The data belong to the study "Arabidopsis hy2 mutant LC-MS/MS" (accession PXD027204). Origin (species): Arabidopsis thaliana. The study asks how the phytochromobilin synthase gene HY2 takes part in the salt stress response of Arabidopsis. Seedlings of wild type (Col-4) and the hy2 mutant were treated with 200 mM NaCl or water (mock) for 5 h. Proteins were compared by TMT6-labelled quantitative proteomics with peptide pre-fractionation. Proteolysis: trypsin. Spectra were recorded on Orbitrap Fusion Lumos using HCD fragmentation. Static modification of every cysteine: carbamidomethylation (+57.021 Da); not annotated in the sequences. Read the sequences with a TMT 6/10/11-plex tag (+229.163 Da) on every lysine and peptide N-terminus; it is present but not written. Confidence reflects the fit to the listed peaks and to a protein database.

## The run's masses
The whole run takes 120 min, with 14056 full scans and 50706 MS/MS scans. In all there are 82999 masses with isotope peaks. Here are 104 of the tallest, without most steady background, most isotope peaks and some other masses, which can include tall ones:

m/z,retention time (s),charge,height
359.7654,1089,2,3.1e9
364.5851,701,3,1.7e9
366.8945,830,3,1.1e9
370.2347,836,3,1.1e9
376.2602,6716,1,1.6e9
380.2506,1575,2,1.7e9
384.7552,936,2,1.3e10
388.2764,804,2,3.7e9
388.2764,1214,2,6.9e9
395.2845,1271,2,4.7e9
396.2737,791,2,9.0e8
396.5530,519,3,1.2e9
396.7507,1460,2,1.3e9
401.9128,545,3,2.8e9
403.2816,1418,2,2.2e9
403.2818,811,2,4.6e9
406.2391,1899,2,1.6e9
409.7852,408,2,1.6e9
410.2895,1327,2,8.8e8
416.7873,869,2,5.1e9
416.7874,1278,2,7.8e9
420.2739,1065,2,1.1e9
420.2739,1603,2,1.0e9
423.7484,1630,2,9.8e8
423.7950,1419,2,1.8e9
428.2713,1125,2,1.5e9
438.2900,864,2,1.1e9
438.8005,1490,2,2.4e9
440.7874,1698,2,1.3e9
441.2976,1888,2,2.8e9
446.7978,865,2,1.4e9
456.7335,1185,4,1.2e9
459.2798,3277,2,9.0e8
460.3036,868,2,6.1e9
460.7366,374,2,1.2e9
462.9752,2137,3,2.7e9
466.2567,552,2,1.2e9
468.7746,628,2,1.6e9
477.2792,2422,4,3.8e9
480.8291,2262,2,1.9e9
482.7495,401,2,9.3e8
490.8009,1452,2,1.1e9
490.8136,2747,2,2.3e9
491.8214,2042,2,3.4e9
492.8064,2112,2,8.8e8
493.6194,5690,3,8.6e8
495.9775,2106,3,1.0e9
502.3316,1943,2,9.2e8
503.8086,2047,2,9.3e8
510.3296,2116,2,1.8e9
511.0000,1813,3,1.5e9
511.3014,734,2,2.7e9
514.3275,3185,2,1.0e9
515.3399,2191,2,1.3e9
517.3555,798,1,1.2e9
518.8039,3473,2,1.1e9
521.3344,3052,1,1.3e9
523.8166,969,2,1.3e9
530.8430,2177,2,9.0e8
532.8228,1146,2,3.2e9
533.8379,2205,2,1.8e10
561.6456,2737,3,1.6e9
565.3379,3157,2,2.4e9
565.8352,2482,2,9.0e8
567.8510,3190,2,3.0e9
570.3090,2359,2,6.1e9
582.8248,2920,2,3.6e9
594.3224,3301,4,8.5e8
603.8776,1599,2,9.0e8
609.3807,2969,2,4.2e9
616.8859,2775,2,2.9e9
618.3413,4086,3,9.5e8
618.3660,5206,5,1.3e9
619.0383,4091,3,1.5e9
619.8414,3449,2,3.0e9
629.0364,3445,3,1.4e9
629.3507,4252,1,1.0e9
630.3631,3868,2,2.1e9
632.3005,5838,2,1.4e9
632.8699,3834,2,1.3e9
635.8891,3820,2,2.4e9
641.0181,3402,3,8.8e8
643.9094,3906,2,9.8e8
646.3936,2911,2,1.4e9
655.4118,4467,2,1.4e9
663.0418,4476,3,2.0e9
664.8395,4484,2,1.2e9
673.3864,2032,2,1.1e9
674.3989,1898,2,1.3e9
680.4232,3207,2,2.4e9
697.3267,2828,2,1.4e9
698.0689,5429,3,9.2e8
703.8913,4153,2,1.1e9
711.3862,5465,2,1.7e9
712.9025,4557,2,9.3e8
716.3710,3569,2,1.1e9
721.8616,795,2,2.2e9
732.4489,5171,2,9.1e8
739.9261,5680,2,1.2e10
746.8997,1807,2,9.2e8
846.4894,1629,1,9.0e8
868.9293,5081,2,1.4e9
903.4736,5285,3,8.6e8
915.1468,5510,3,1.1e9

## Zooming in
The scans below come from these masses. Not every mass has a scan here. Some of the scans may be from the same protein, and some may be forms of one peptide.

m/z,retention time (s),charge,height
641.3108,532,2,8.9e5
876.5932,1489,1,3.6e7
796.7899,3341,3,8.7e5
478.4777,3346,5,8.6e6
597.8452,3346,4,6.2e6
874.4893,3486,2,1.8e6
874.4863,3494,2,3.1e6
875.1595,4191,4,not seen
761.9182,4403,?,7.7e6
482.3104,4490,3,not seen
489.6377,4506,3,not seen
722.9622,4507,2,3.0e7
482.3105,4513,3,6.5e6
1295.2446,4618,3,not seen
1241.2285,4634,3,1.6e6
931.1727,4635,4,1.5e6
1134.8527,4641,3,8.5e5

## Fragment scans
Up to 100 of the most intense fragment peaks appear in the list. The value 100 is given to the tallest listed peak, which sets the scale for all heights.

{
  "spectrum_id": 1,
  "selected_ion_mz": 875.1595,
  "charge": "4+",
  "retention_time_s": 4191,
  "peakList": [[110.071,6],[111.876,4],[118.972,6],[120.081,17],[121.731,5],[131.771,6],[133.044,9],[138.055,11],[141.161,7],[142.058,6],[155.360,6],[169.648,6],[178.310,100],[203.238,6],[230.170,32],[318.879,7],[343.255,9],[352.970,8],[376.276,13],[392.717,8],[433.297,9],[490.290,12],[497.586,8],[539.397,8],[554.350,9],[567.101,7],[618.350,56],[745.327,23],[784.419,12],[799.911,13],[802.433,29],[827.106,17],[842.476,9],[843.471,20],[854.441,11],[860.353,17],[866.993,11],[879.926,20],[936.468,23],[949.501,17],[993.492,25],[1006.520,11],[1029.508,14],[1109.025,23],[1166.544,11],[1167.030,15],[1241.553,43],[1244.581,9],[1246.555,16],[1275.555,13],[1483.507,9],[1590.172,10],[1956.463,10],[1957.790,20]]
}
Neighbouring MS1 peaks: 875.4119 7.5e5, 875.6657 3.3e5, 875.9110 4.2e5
Best match: LM(ox)QPSFGCDCANLCKPGNLDCHCIR - confident, 99%
Identified fragments: imm. H (110.07), imm. F (120.08), imm. C(cam) (133.04), intact tag (230.17), b1 (343.26), b2 (490.29), b3-CH4SO (554.35), b3 (618.35), y5 (745.33), b5-H2O (784.42), y11++ (799.91), b5 (802.43), y6 (860.35), y12++ (879.93), y13++ (936.47), b6 (949.50), y14++ (993.49), b7 (1006.52), y16++ (1109.03), precursor+++ (1166.54), y10 (1241.55), y18++ (1246.56)

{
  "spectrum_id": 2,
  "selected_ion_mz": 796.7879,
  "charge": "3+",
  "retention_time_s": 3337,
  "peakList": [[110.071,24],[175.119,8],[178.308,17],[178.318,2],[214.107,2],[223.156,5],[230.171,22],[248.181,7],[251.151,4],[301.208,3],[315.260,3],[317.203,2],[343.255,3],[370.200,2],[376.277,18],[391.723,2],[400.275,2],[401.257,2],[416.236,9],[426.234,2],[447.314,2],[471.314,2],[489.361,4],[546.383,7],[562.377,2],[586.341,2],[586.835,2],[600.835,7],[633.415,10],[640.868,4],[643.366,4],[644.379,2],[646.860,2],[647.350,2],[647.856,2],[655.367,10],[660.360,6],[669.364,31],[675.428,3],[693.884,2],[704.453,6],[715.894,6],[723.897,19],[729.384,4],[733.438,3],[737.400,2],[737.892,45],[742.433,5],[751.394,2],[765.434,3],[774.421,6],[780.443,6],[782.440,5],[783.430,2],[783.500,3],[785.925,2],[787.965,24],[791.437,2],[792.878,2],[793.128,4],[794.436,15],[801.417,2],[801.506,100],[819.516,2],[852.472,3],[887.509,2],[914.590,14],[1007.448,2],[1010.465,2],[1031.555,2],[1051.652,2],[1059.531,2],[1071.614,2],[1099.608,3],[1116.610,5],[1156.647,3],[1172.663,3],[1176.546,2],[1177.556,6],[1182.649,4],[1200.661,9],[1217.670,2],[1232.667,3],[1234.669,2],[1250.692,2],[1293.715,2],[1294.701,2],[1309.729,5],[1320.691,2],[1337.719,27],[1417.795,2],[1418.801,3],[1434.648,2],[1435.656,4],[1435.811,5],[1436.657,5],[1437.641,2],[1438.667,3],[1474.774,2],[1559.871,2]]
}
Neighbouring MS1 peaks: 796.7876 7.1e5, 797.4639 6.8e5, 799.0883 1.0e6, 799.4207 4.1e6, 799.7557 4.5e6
Best match: SPRPDVAFTHHLPASGLK - confident, 99%
Identified fragments: imm. H (110.07), internal-HL-CO (223.16), intact tag (230.17), internal-HL (251.15), b1 (317.20), y1 (376.28), b5++ (391.72), y6++ (401.26), internal-PASGL (426.23), y2 (489.36), y3 (546.38), y9-NH3++ (586.34), b9++ (600.84), y4 (633.42), b10-H2O++ (660.36), b10++ (669.36), y5 (704.45), b11-NH3++ (729.38), b11++ (737.89), b5 (782.44), y6-H2O (783.50), b12-NH3++ (785.93), b12++ (794.44), y6 (801.51), y14-H2O++ (852.47), y7 (914.59), y8 (1051.65), a8 (1071.61), b8 (1099.61), a9 (1172.66), b9-H2O (1182.65), b9 (1200.66), a10 (1309.73), b10-NH3 (1320.69), b10 (1337.72), b11 (1474.77)

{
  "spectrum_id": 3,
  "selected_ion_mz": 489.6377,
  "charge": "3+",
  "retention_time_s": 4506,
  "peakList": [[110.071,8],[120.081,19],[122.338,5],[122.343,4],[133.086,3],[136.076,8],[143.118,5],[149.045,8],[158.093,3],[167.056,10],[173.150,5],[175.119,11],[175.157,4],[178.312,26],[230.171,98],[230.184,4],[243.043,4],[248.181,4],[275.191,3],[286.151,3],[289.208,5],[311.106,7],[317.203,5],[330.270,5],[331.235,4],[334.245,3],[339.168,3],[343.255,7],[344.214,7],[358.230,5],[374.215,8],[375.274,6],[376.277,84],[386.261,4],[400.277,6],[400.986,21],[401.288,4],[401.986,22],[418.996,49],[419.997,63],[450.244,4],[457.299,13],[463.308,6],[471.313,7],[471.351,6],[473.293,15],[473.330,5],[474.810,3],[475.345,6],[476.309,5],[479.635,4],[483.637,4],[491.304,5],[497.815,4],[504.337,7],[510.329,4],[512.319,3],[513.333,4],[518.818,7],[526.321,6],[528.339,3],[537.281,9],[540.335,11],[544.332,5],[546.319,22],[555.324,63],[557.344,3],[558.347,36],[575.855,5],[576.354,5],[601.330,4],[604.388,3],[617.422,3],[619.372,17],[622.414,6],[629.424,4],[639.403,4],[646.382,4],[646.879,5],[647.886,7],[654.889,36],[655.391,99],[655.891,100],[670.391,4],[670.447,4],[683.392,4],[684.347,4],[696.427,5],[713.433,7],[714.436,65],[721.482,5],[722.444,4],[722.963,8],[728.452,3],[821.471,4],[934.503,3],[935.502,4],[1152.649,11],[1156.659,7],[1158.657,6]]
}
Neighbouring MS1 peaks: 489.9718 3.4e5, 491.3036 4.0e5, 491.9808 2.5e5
Best match: unidentified

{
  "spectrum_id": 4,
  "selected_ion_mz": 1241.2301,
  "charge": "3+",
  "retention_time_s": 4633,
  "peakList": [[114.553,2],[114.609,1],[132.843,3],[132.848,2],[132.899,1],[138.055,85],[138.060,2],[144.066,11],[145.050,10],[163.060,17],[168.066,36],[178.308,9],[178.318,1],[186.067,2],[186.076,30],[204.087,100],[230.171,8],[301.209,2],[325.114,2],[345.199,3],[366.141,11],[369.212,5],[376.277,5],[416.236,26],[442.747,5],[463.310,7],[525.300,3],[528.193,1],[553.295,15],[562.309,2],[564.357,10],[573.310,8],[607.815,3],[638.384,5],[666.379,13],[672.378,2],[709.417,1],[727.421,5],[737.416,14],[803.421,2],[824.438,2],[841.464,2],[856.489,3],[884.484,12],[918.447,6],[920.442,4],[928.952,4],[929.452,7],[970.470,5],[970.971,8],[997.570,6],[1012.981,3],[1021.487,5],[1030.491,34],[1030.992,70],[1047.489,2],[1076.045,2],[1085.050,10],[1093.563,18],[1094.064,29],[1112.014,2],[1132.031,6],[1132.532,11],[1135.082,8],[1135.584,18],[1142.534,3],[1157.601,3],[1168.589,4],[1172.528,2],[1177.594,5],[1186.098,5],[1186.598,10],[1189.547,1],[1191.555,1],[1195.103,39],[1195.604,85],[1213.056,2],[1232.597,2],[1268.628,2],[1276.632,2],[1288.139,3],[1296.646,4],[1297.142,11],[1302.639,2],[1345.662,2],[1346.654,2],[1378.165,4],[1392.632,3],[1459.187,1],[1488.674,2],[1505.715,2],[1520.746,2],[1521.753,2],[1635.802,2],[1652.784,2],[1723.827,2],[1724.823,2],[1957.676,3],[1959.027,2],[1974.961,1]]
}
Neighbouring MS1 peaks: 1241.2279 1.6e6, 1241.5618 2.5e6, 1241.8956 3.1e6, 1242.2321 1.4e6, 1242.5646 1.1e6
Best match: ADHIAFLCGMNYTSK carrying about 1534 Da of N-glycan of unsettled composition, taking the precursor as the M+2 isotope peak - probable, 90%
Identified fragments: HexNAc fragment (138.06), HexNAc fragment (144.07), HexNAc-2H2O (168.07), HexNAc-H2O (186.08), HexNAc (204.09), intact tag (230.17), b1 (301.21), HexHexNAc (366.14), b5++ (369.21), y1 (376.28), b2 (416.24), b6++ (442.75), y2 (463.31), a3 (525.30), Hex2HexNAc (528.19), b3 (553.30), y3 (564.36), b9++ (607.82), a4 (638.38), b4 (666.38), y4-H2O (709.42), y4 (727.42), b5 (737.42), y5-NH3 (824.44), y5 (841.46), a6 (856.49), b6 (884.48), b7 (997.57), Y0++ (1093.56), Y0++ iso1 (1094.06), b8 (1157.60), y8-NH3 (1172.53), Y1++ (1195.10), Y1++ iso1 (1195.60), Y2++ (1296.65), y9 (1302.64), b10 (1345.66), y11 (1520.75), y11 iso1 (1521.75), b13 (1723.83), b13 iso1 (1724.82)

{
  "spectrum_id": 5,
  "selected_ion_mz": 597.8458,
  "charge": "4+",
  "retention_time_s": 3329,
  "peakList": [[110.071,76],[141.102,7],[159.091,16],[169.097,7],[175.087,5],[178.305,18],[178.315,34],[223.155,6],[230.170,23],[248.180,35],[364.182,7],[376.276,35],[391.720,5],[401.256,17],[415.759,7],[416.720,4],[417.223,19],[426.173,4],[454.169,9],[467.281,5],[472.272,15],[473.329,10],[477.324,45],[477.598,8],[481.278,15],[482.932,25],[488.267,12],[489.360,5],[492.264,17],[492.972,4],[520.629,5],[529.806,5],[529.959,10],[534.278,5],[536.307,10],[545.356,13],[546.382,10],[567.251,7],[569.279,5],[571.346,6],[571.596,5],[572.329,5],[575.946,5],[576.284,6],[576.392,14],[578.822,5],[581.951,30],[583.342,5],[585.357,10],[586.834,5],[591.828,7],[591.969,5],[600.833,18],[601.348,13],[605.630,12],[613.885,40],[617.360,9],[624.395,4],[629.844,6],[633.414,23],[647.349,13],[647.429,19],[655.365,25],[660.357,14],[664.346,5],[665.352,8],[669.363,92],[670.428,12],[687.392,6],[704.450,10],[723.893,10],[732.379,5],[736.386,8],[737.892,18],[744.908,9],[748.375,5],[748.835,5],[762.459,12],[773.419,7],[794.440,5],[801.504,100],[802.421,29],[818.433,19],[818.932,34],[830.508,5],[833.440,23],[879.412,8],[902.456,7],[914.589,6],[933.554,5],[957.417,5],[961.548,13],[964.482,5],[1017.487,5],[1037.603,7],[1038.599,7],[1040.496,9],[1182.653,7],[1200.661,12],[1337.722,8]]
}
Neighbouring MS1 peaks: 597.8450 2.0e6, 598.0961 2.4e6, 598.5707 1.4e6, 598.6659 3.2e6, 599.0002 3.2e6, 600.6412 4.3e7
Same neutral mass as scan 2, at another charge and at about the same time. The peaks in common include that scan's y1, y2, y3, y4, y5, y6, y6++ and y7.
Best match: SPRPDVAFTHHLPASGLK - confident, 99%
Identified fragments: imm. H (110.07), intact tag (230.17), y1 (376.28), b5++ (391.72), y6++ (401.26), y2 (489.36), b11+++ (492.26), b12+++ (529.96), y3 (546.38), b9-H2O++ (591.83), b9++ (600.83), y4 (633.41), b10-H2O++ (660.36), b10++ (669.36), y5 (704.45), b11++ (737.89), b12++ (794.44), y6 (801.50), y7 (914.59), b9-H2O (1182.65), b9 (1200.66), b10 (1337.72)
Probably mixed in: TRFPVMPAECK, charge 3, m/z 598.67; its peaks: y2 (536.31), y3 (665.35), y4 (736.39), b5 (830.51), y5 (833.44), b6 (961.55), y6 (964.48)

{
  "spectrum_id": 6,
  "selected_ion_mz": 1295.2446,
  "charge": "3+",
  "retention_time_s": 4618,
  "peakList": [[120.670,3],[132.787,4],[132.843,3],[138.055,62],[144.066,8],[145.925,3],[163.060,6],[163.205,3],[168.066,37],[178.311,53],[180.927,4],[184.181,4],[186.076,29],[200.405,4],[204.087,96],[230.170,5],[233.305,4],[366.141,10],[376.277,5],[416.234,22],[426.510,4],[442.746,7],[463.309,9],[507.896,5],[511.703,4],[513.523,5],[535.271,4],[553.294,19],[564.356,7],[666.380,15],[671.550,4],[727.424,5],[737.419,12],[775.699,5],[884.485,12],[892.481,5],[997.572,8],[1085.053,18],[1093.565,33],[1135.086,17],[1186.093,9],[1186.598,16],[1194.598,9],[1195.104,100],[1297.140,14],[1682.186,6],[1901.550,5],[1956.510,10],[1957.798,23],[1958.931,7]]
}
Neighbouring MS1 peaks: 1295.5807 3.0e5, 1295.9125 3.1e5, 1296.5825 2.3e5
Best match: ADHIAFLCGMNYTSK with an N-glycan of about 1696 Da, composition not settled, taking the precursor as the M+2 isotope peak - probable, 90%
Identified fragments: HexNAc fragment (138.06), HexNAc fragment (144.07), HexNAc-2H2O (168.07), HexNAc-H2O (186.08), HexNAc (204.09), intact tag (230.17), HexHexNAc (366.14), y1 (376.28), b2 (416.23), b6++ (442.75), y2 (463.31), b3 (553.29), y3 (564.36), b4 (666.38), y4 (727.42), b5 (737.42), b6 (884.49), b7 (997.57), Y0++ (1093.57), Y1++ (1195.10)

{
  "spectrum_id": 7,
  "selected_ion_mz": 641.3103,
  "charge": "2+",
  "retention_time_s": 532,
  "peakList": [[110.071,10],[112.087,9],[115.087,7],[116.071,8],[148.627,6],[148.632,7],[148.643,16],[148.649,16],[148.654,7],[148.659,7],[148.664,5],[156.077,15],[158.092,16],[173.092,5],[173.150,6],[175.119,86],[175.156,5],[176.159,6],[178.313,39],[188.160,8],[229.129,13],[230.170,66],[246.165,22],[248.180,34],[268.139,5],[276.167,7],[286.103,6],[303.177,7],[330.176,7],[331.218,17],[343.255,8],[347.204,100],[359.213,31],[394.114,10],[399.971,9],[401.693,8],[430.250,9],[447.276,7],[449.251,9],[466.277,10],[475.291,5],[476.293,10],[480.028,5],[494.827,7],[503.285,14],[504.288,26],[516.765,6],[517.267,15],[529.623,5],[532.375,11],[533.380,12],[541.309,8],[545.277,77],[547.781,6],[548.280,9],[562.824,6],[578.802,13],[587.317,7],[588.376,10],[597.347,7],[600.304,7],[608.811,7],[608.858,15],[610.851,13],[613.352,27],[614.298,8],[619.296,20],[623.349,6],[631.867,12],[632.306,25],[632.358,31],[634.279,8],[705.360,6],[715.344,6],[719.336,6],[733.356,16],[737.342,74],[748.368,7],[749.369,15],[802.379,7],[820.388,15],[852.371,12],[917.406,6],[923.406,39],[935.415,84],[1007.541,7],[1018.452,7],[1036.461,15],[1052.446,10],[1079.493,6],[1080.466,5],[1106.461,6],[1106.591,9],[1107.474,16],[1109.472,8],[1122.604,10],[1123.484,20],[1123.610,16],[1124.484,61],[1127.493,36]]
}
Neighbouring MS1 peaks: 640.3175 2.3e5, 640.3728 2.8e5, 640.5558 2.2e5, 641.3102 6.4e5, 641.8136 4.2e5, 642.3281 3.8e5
Best match: EADSTSDTAR - confident, 99%
Identified fragments: imm. R-NH3 (112.09), y1-NH3 (158.09), internal-TA (173.09), y1 (175.12), y2-NH3 (229.13), intact tag (230.17), y3-NH3 (330.18), a1 (331.22), y3 (347.20), b1 (359.21), b2 (430.25), b3 (545.28), b4-H2O (614.30), b4 (632.31), a5 (705.36), b5-H2O (715.34), y7-H2O (719.34), b5 (733.36), y7 (737.34), b6-H2O (802.38), b6 (820.39), y8 (852.37), b7-H2O (917.41), y9 (923.41), b7 (935.42), b8-H2O (1018.45), b8 (1036.46)

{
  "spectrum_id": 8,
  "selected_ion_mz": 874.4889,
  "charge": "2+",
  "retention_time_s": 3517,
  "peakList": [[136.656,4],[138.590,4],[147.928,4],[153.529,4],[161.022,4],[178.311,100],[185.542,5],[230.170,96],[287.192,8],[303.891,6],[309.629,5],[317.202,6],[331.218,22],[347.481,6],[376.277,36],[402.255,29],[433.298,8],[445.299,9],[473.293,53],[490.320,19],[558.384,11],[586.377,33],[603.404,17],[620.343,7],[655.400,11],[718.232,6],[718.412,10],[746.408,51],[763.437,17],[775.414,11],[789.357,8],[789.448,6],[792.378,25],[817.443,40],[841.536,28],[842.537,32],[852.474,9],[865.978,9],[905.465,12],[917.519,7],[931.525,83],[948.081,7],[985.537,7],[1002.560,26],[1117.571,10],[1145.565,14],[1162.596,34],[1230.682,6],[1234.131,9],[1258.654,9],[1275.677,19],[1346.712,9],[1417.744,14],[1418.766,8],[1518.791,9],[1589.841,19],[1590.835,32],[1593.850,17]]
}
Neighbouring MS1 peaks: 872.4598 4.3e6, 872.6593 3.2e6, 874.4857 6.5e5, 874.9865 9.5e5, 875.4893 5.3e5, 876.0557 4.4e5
Best match: TAALCAPACLNK - confident, 99%
Identified fragments: intact tag (230.17), b1 (331.22), y1 (376.28), b2 (402.26), a3 (445.30), b3 (473.29), y2 (490.32), a4 (558.38), b4 (586.38), y3 (603.40), a5 (718.41), b5 (746.41), y4 (763.44), a6 (789.45), b6 (817.44), precursor-NH3++ (865.98), y6 (931.53), b8 (985.54), y7 (1002.56), a9 (1117.57), b9 (1145.57), y8 (1162.60), b10 (1258.65), y9 (1275.68), y10 (1346.71), y11 (1417.74)

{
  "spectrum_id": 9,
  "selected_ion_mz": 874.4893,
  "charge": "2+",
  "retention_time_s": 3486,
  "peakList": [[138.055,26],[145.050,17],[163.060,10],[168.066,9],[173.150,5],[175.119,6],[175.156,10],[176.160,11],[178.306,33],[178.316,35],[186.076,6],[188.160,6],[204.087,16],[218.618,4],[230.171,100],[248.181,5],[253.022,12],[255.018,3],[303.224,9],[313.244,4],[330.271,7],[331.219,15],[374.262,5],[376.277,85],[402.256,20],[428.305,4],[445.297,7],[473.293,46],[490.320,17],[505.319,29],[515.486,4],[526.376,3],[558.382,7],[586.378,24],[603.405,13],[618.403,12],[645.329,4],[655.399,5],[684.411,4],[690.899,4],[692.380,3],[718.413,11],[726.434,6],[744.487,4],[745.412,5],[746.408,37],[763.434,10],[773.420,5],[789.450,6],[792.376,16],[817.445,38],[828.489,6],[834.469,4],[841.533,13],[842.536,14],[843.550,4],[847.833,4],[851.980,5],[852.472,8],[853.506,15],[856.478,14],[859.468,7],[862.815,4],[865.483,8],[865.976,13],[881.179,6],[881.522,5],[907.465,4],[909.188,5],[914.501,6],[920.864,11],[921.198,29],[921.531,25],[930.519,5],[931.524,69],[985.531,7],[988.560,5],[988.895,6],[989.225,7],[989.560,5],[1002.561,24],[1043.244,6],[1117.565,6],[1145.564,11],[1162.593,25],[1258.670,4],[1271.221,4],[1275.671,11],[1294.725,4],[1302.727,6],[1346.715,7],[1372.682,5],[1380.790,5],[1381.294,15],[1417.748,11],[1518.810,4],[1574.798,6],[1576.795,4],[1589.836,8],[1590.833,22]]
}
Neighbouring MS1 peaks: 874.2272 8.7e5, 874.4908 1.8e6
The same precursor as scan 8. The peaks in common include scan 8's y3, y4, y6, y7, y8, y9, y10 and y11.
Best match: TAALCAPACLNK - confident, 99%
Identified fragments: intact tag (230.17), a1 (303.22), b1 (331.22), a2 (374.26), y1 (376.28), b2 (402.26), a3 (445.30), b3 (473.29), y2 (490.32), a4 (558.38), b4 (586.38), y3 (603.41), a5 (718.41), b5 (746.41), y4 (763.43), a6 (789.45), b6 (817.45), y5 (834.47), precursor-H2O++ (865.48), precursor-NH3++ (865.98), b7 (914.50), y6 (931.52), b8 (985.53), y7 (1002.56), a9 (1117.57), b9 (1145.56), y8 (1162.59), y9 (1275.67), y10 (1346.72), b11 (1372.68), y11 (1417.75)

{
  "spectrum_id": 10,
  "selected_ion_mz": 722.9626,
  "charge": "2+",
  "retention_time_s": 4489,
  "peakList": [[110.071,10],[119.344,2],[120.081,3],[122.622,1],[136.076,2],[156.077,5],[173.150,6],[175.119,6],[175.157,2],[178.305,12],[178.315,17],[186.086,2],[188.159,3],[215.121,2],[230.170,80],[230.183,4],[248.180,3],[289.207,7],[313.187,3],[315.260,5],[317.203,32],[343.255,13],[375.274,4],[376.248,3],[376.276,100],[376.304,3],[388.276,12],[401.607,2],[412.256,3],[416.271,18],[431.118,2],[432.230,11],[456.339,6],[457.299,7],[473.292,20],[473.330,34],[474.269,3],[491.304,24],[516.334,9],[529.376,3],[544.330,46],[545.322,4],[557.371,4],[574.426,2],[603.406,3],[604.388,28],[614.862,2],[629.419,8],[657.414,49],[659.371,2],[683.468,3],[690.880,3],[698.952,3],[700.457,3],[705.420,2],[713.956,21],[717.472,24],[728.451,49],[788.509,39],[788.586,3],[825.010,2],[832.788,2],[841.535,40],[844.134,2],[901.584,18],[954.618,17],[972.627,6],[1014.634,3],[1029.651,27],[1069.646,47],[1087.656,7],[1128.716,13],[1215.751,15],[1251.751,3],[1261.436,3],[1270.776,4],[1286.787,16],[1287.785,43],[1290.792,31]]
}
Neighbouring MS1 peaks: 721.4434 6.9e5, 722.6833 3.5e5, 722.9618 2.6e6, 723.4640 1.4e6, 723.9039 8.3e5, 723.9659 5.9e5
Best match: SVGAIAIIDK - confident, 99%
Identified fragments: intact tag (230.17), a1 (289.21), internal-GAIA (313.19), b1 (317.20), y1 (376.28), a2 (388.28), b2 (416.27), b3 (473.29), y2 (491.30), a4 (516.33), b4 (544.33), y3 (604.39), a5 (629.42), b5 (657.41), a6 (700.46), precursor-H2O++ (713.96), y4 (717.47), b6 (728.45), y5 (788.51), b7 (841.54), y6 (901.58), b8 (954.62), y7 (972.63), y8 (1029.65), b9 (1069.65), y9 (1128.72)

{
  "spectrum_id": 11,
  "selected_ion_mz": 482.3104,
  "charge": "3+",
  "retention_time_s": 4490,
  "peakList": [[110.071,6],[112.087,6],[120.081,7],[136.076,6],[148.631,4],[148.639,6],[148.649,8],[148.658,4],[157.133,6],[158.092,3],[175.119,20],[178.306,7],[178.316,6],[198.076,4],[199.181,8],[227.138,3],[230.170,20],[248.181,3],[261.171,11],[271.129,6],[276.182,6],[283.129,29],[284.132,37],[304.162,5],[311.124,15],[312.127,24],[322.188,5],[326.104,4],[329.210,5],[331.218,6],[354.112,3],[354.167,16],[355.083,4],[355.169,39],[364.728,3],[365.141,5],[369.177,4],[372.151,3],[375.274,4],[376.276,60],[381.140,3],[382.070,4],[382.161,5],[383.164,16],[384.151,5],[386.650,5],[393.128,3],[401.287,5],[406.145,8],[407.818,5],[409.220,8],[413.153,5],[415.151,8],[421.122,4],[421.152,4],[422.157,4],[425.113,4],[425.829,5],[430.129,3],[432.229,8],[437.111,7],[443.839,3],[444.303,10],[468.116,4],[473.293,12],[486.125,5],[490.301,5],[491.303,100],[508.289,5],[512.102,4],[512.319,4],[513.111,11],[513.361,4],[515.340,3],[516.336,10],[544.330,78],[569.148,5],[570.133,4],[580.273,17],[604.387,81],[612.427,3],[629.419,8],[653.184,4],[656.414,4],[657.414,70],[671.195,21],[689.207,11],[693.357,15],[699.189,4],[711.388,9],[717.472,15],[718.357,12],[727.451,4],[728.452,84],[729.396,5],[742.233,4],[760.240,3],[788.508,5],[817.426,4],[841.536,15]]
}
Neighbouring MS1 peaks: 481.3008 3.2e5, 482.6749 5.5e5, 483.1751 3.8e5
Same neutral mass as scan 10, at another charge and at about the same time. Shared peaks include scan 10's b5, b6, b7, y1, y2, y3, y4 and y5.
Best match: SVGAIAIIDK - confident, 99%
Identified fragments: intact tag (230.17), y1 (376.28), b3 (473.29), y2 (491.30), a4 (516.34), b4 (544.33), y3 (604.39), a5 (629.42), b5 (657.41), y4 (717.47), b6 (728.45), y5 (788.51), b7 (841.54)

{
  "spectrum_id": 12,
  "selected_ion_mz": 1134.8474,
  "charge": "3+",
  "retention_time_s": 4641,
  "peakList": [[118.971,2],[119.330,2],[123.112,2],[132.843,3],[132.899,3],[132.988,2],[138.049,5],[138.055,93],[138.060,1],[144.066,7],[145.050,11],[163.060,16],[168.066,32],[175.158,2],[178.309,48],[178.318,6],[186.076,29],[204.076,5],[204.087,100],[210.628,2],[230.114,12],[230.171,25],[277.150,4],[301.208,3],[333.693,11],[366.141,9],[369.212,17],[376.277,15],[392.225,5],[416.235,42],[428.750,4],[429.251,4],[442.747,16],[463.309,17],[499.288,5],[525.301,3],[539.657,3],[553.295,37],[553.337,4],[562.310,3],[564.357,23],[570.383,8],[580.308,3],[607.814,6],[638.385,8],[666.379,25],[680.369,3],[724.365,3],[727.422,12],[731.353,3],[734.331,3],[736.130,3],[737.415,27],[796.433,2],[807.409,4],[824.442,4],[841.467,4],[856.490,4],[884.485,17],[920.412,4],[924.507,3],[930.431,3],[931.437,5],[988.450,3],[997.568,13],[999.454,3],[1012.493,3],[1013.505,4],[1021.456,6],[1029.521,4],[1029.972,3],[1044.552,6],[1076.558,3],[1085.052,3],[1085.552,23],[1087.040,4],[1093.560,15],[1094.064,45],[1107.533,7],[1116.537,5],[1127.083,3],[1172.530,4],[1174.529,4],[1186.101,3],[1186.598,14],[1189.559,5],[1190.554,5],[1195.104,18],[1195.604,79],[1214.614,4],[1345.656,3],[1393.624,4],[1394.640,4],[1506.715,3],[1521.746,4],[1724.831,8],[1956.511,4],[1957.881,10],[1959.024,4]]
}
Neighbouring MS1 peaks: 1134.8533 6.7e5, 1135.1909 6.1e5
Best match: ADHIAFLCGMN(HexNAc2Hex5)YTSK - probable, 90%
Identified fragments: HexNAc fragment (138.06), HexNAc fragment (144.07), HexNAc-2H2O (168.07), HexNAc-H2O (186.08), HexNAc (204.09), intact tag (230.17), b3++ (277.15), b1 (301.21), b4++ (333.69), HexHexNAc (366.14), b5++ (369.21), y1 (376.28), b2 (416.24), b6++ (442.75), y2 (463.31), b7++ (499.29), a3 (525.30), b3 (553.30), y3 (564.36), b9++ (607.81), a4 (638.39), b4 (666.38), y4 (727.42), b5 (737.42), y5-NH3 (824.44), y5 (841.47), a6 (856.49), b6 (884.49), b7 (997.57), y7-NH3 (1012.49), y7-NH3 iso1 (1013.51), y7 (1029.52), Y0++ (1093.56), y8-NH3 (1172.53), y8 (1189.56), y8 iso1 (1190.55), Y1++ (1195.10), b9 (1214.61), b10 (1345.66)

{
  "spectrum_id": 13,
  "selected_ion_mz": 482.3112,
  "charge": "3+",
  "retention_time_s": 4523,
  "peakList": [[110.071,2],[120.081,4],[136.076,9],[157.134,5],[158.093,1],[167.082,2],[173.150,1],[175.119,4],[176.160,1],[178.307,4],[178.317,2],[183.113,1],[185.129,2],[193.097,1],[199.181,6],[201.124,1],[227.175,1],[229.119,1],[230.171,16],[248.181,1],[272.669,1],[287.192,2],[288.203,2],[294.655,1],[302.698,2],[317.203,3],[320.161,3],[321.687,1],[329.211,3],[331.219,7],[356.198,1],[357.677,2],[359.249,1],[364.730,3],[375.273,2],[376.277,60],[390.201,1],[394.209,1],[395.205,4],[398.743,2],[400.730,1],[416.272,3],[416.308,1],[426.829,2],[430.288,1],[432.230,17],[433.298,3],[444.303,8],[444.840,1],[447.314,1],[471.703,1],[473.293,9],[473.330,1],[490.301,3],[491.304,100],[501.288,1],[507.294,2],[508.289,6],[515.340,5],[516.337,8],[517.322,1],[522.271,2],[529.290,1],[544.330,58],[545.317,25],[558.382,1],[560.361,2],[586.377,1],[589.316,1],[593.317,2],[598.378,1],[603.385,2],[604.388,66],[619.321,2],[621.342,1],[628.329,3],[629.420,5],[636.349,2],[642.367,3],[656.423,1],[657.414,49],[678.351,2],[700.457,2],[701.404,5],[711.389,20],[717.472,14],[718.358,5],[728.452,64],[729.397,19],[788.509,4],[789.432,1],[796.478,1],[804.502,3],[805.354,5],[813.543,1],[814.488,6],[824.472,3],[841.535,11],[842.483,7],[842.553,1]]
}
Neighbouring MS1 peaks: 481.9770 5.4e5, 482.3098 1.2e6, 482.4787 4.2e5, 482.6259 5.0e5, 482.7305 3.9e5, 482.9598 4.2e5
Same neutral mass as scan 10, at another charge. The peaks in common include that scan's b5, b6, b7, y1, y2, y3, y4 and y5.
Best match: SVGAIAIIDK - confident, 99%
Identified fragments: internal-AI-CO (157.13), internal-AI (185.13), internal-II-CO (199.18), internal-ID-CO (201.12), internal-II (227.18), internal-ID (229.12), intact tag (230.17), y3++ (302.70), b1 (317.20), y1-NH3 (359.25), y1 (376.28), b2 (416.27), b3 (473.29), y2 (491.30), a4 (516.34), b4 (544.33), y3-H2O (586.38), y3 (604.39), a5 (629.42), b5 (657.41), a6 (700.46), y4 (717.47), b6 (728.45), y5 (788.51), a7 (813.54), b7 (841.54)

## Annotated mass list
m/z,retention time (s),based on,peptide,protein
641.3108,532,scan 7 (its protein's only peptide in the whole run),EADSTSDTAR,SCO2 (rests on one peptide)
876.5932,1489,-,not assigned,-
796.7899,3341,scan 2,SPRPDVAFTHHLPASGLK,SBT4.12
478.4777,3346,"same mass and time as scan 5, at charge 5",SPRPDVAFTHHLPASGLK,SBT4.12
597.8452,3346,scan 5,SPRPDVAFTHHLPASGLK,SBT4.12
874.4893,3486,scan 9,TAALCAPACLNK,SBT4.12
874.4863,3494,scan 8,TAALCAPACLNK,SBT4.12
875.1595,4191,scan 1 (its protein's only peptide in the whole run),LM(ox)QPSFGCDCANLCKPGNLDCHCIR,SUVH1 (rests on one peptide)
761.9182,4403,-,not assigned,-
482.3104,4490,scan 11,SVGAIAIIDK,SBT4.12
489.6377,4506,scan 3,not assigned,-
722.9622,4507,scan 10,SVGAIAIIDK,SBT4.12
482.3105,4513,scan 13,SVGAIAIIDK,SBT4.12
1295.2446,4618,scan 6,"ADHIAFLCGMNYTSK plus an N-glycan near 1696 Da; its composition is open, taking the precursor as the M+2 isotope peak",SBT4.12
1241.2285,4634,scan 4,"ADHIAFLCGMNYTSK, glycosylated (about 1534 Da of glycan, composition uncertain), taking the precursor as the M+2 isotope peak",SBT4.12
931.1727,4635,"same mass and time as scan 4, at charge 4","ADHIAFLCGMNYTSK carrying about 1534 Da of N-glycan of unsettled composition, taking the precursor as the M+2 isotope peak",SBT4.12
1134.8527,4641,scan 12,ADHIAFLCGMN(HexNAc2Hex5)YTSK,SBT4.12

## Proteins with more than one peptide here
- Scans 2, 4, 5, 6, 8, 9, 10, 11, 12 and 13: 4 peptides of Subtilisin-like protease SBT4.12 (SBT4.12, Q8L7D2). These scans cover residues 371-382, 403-430 and 591-605 of its 736 residues.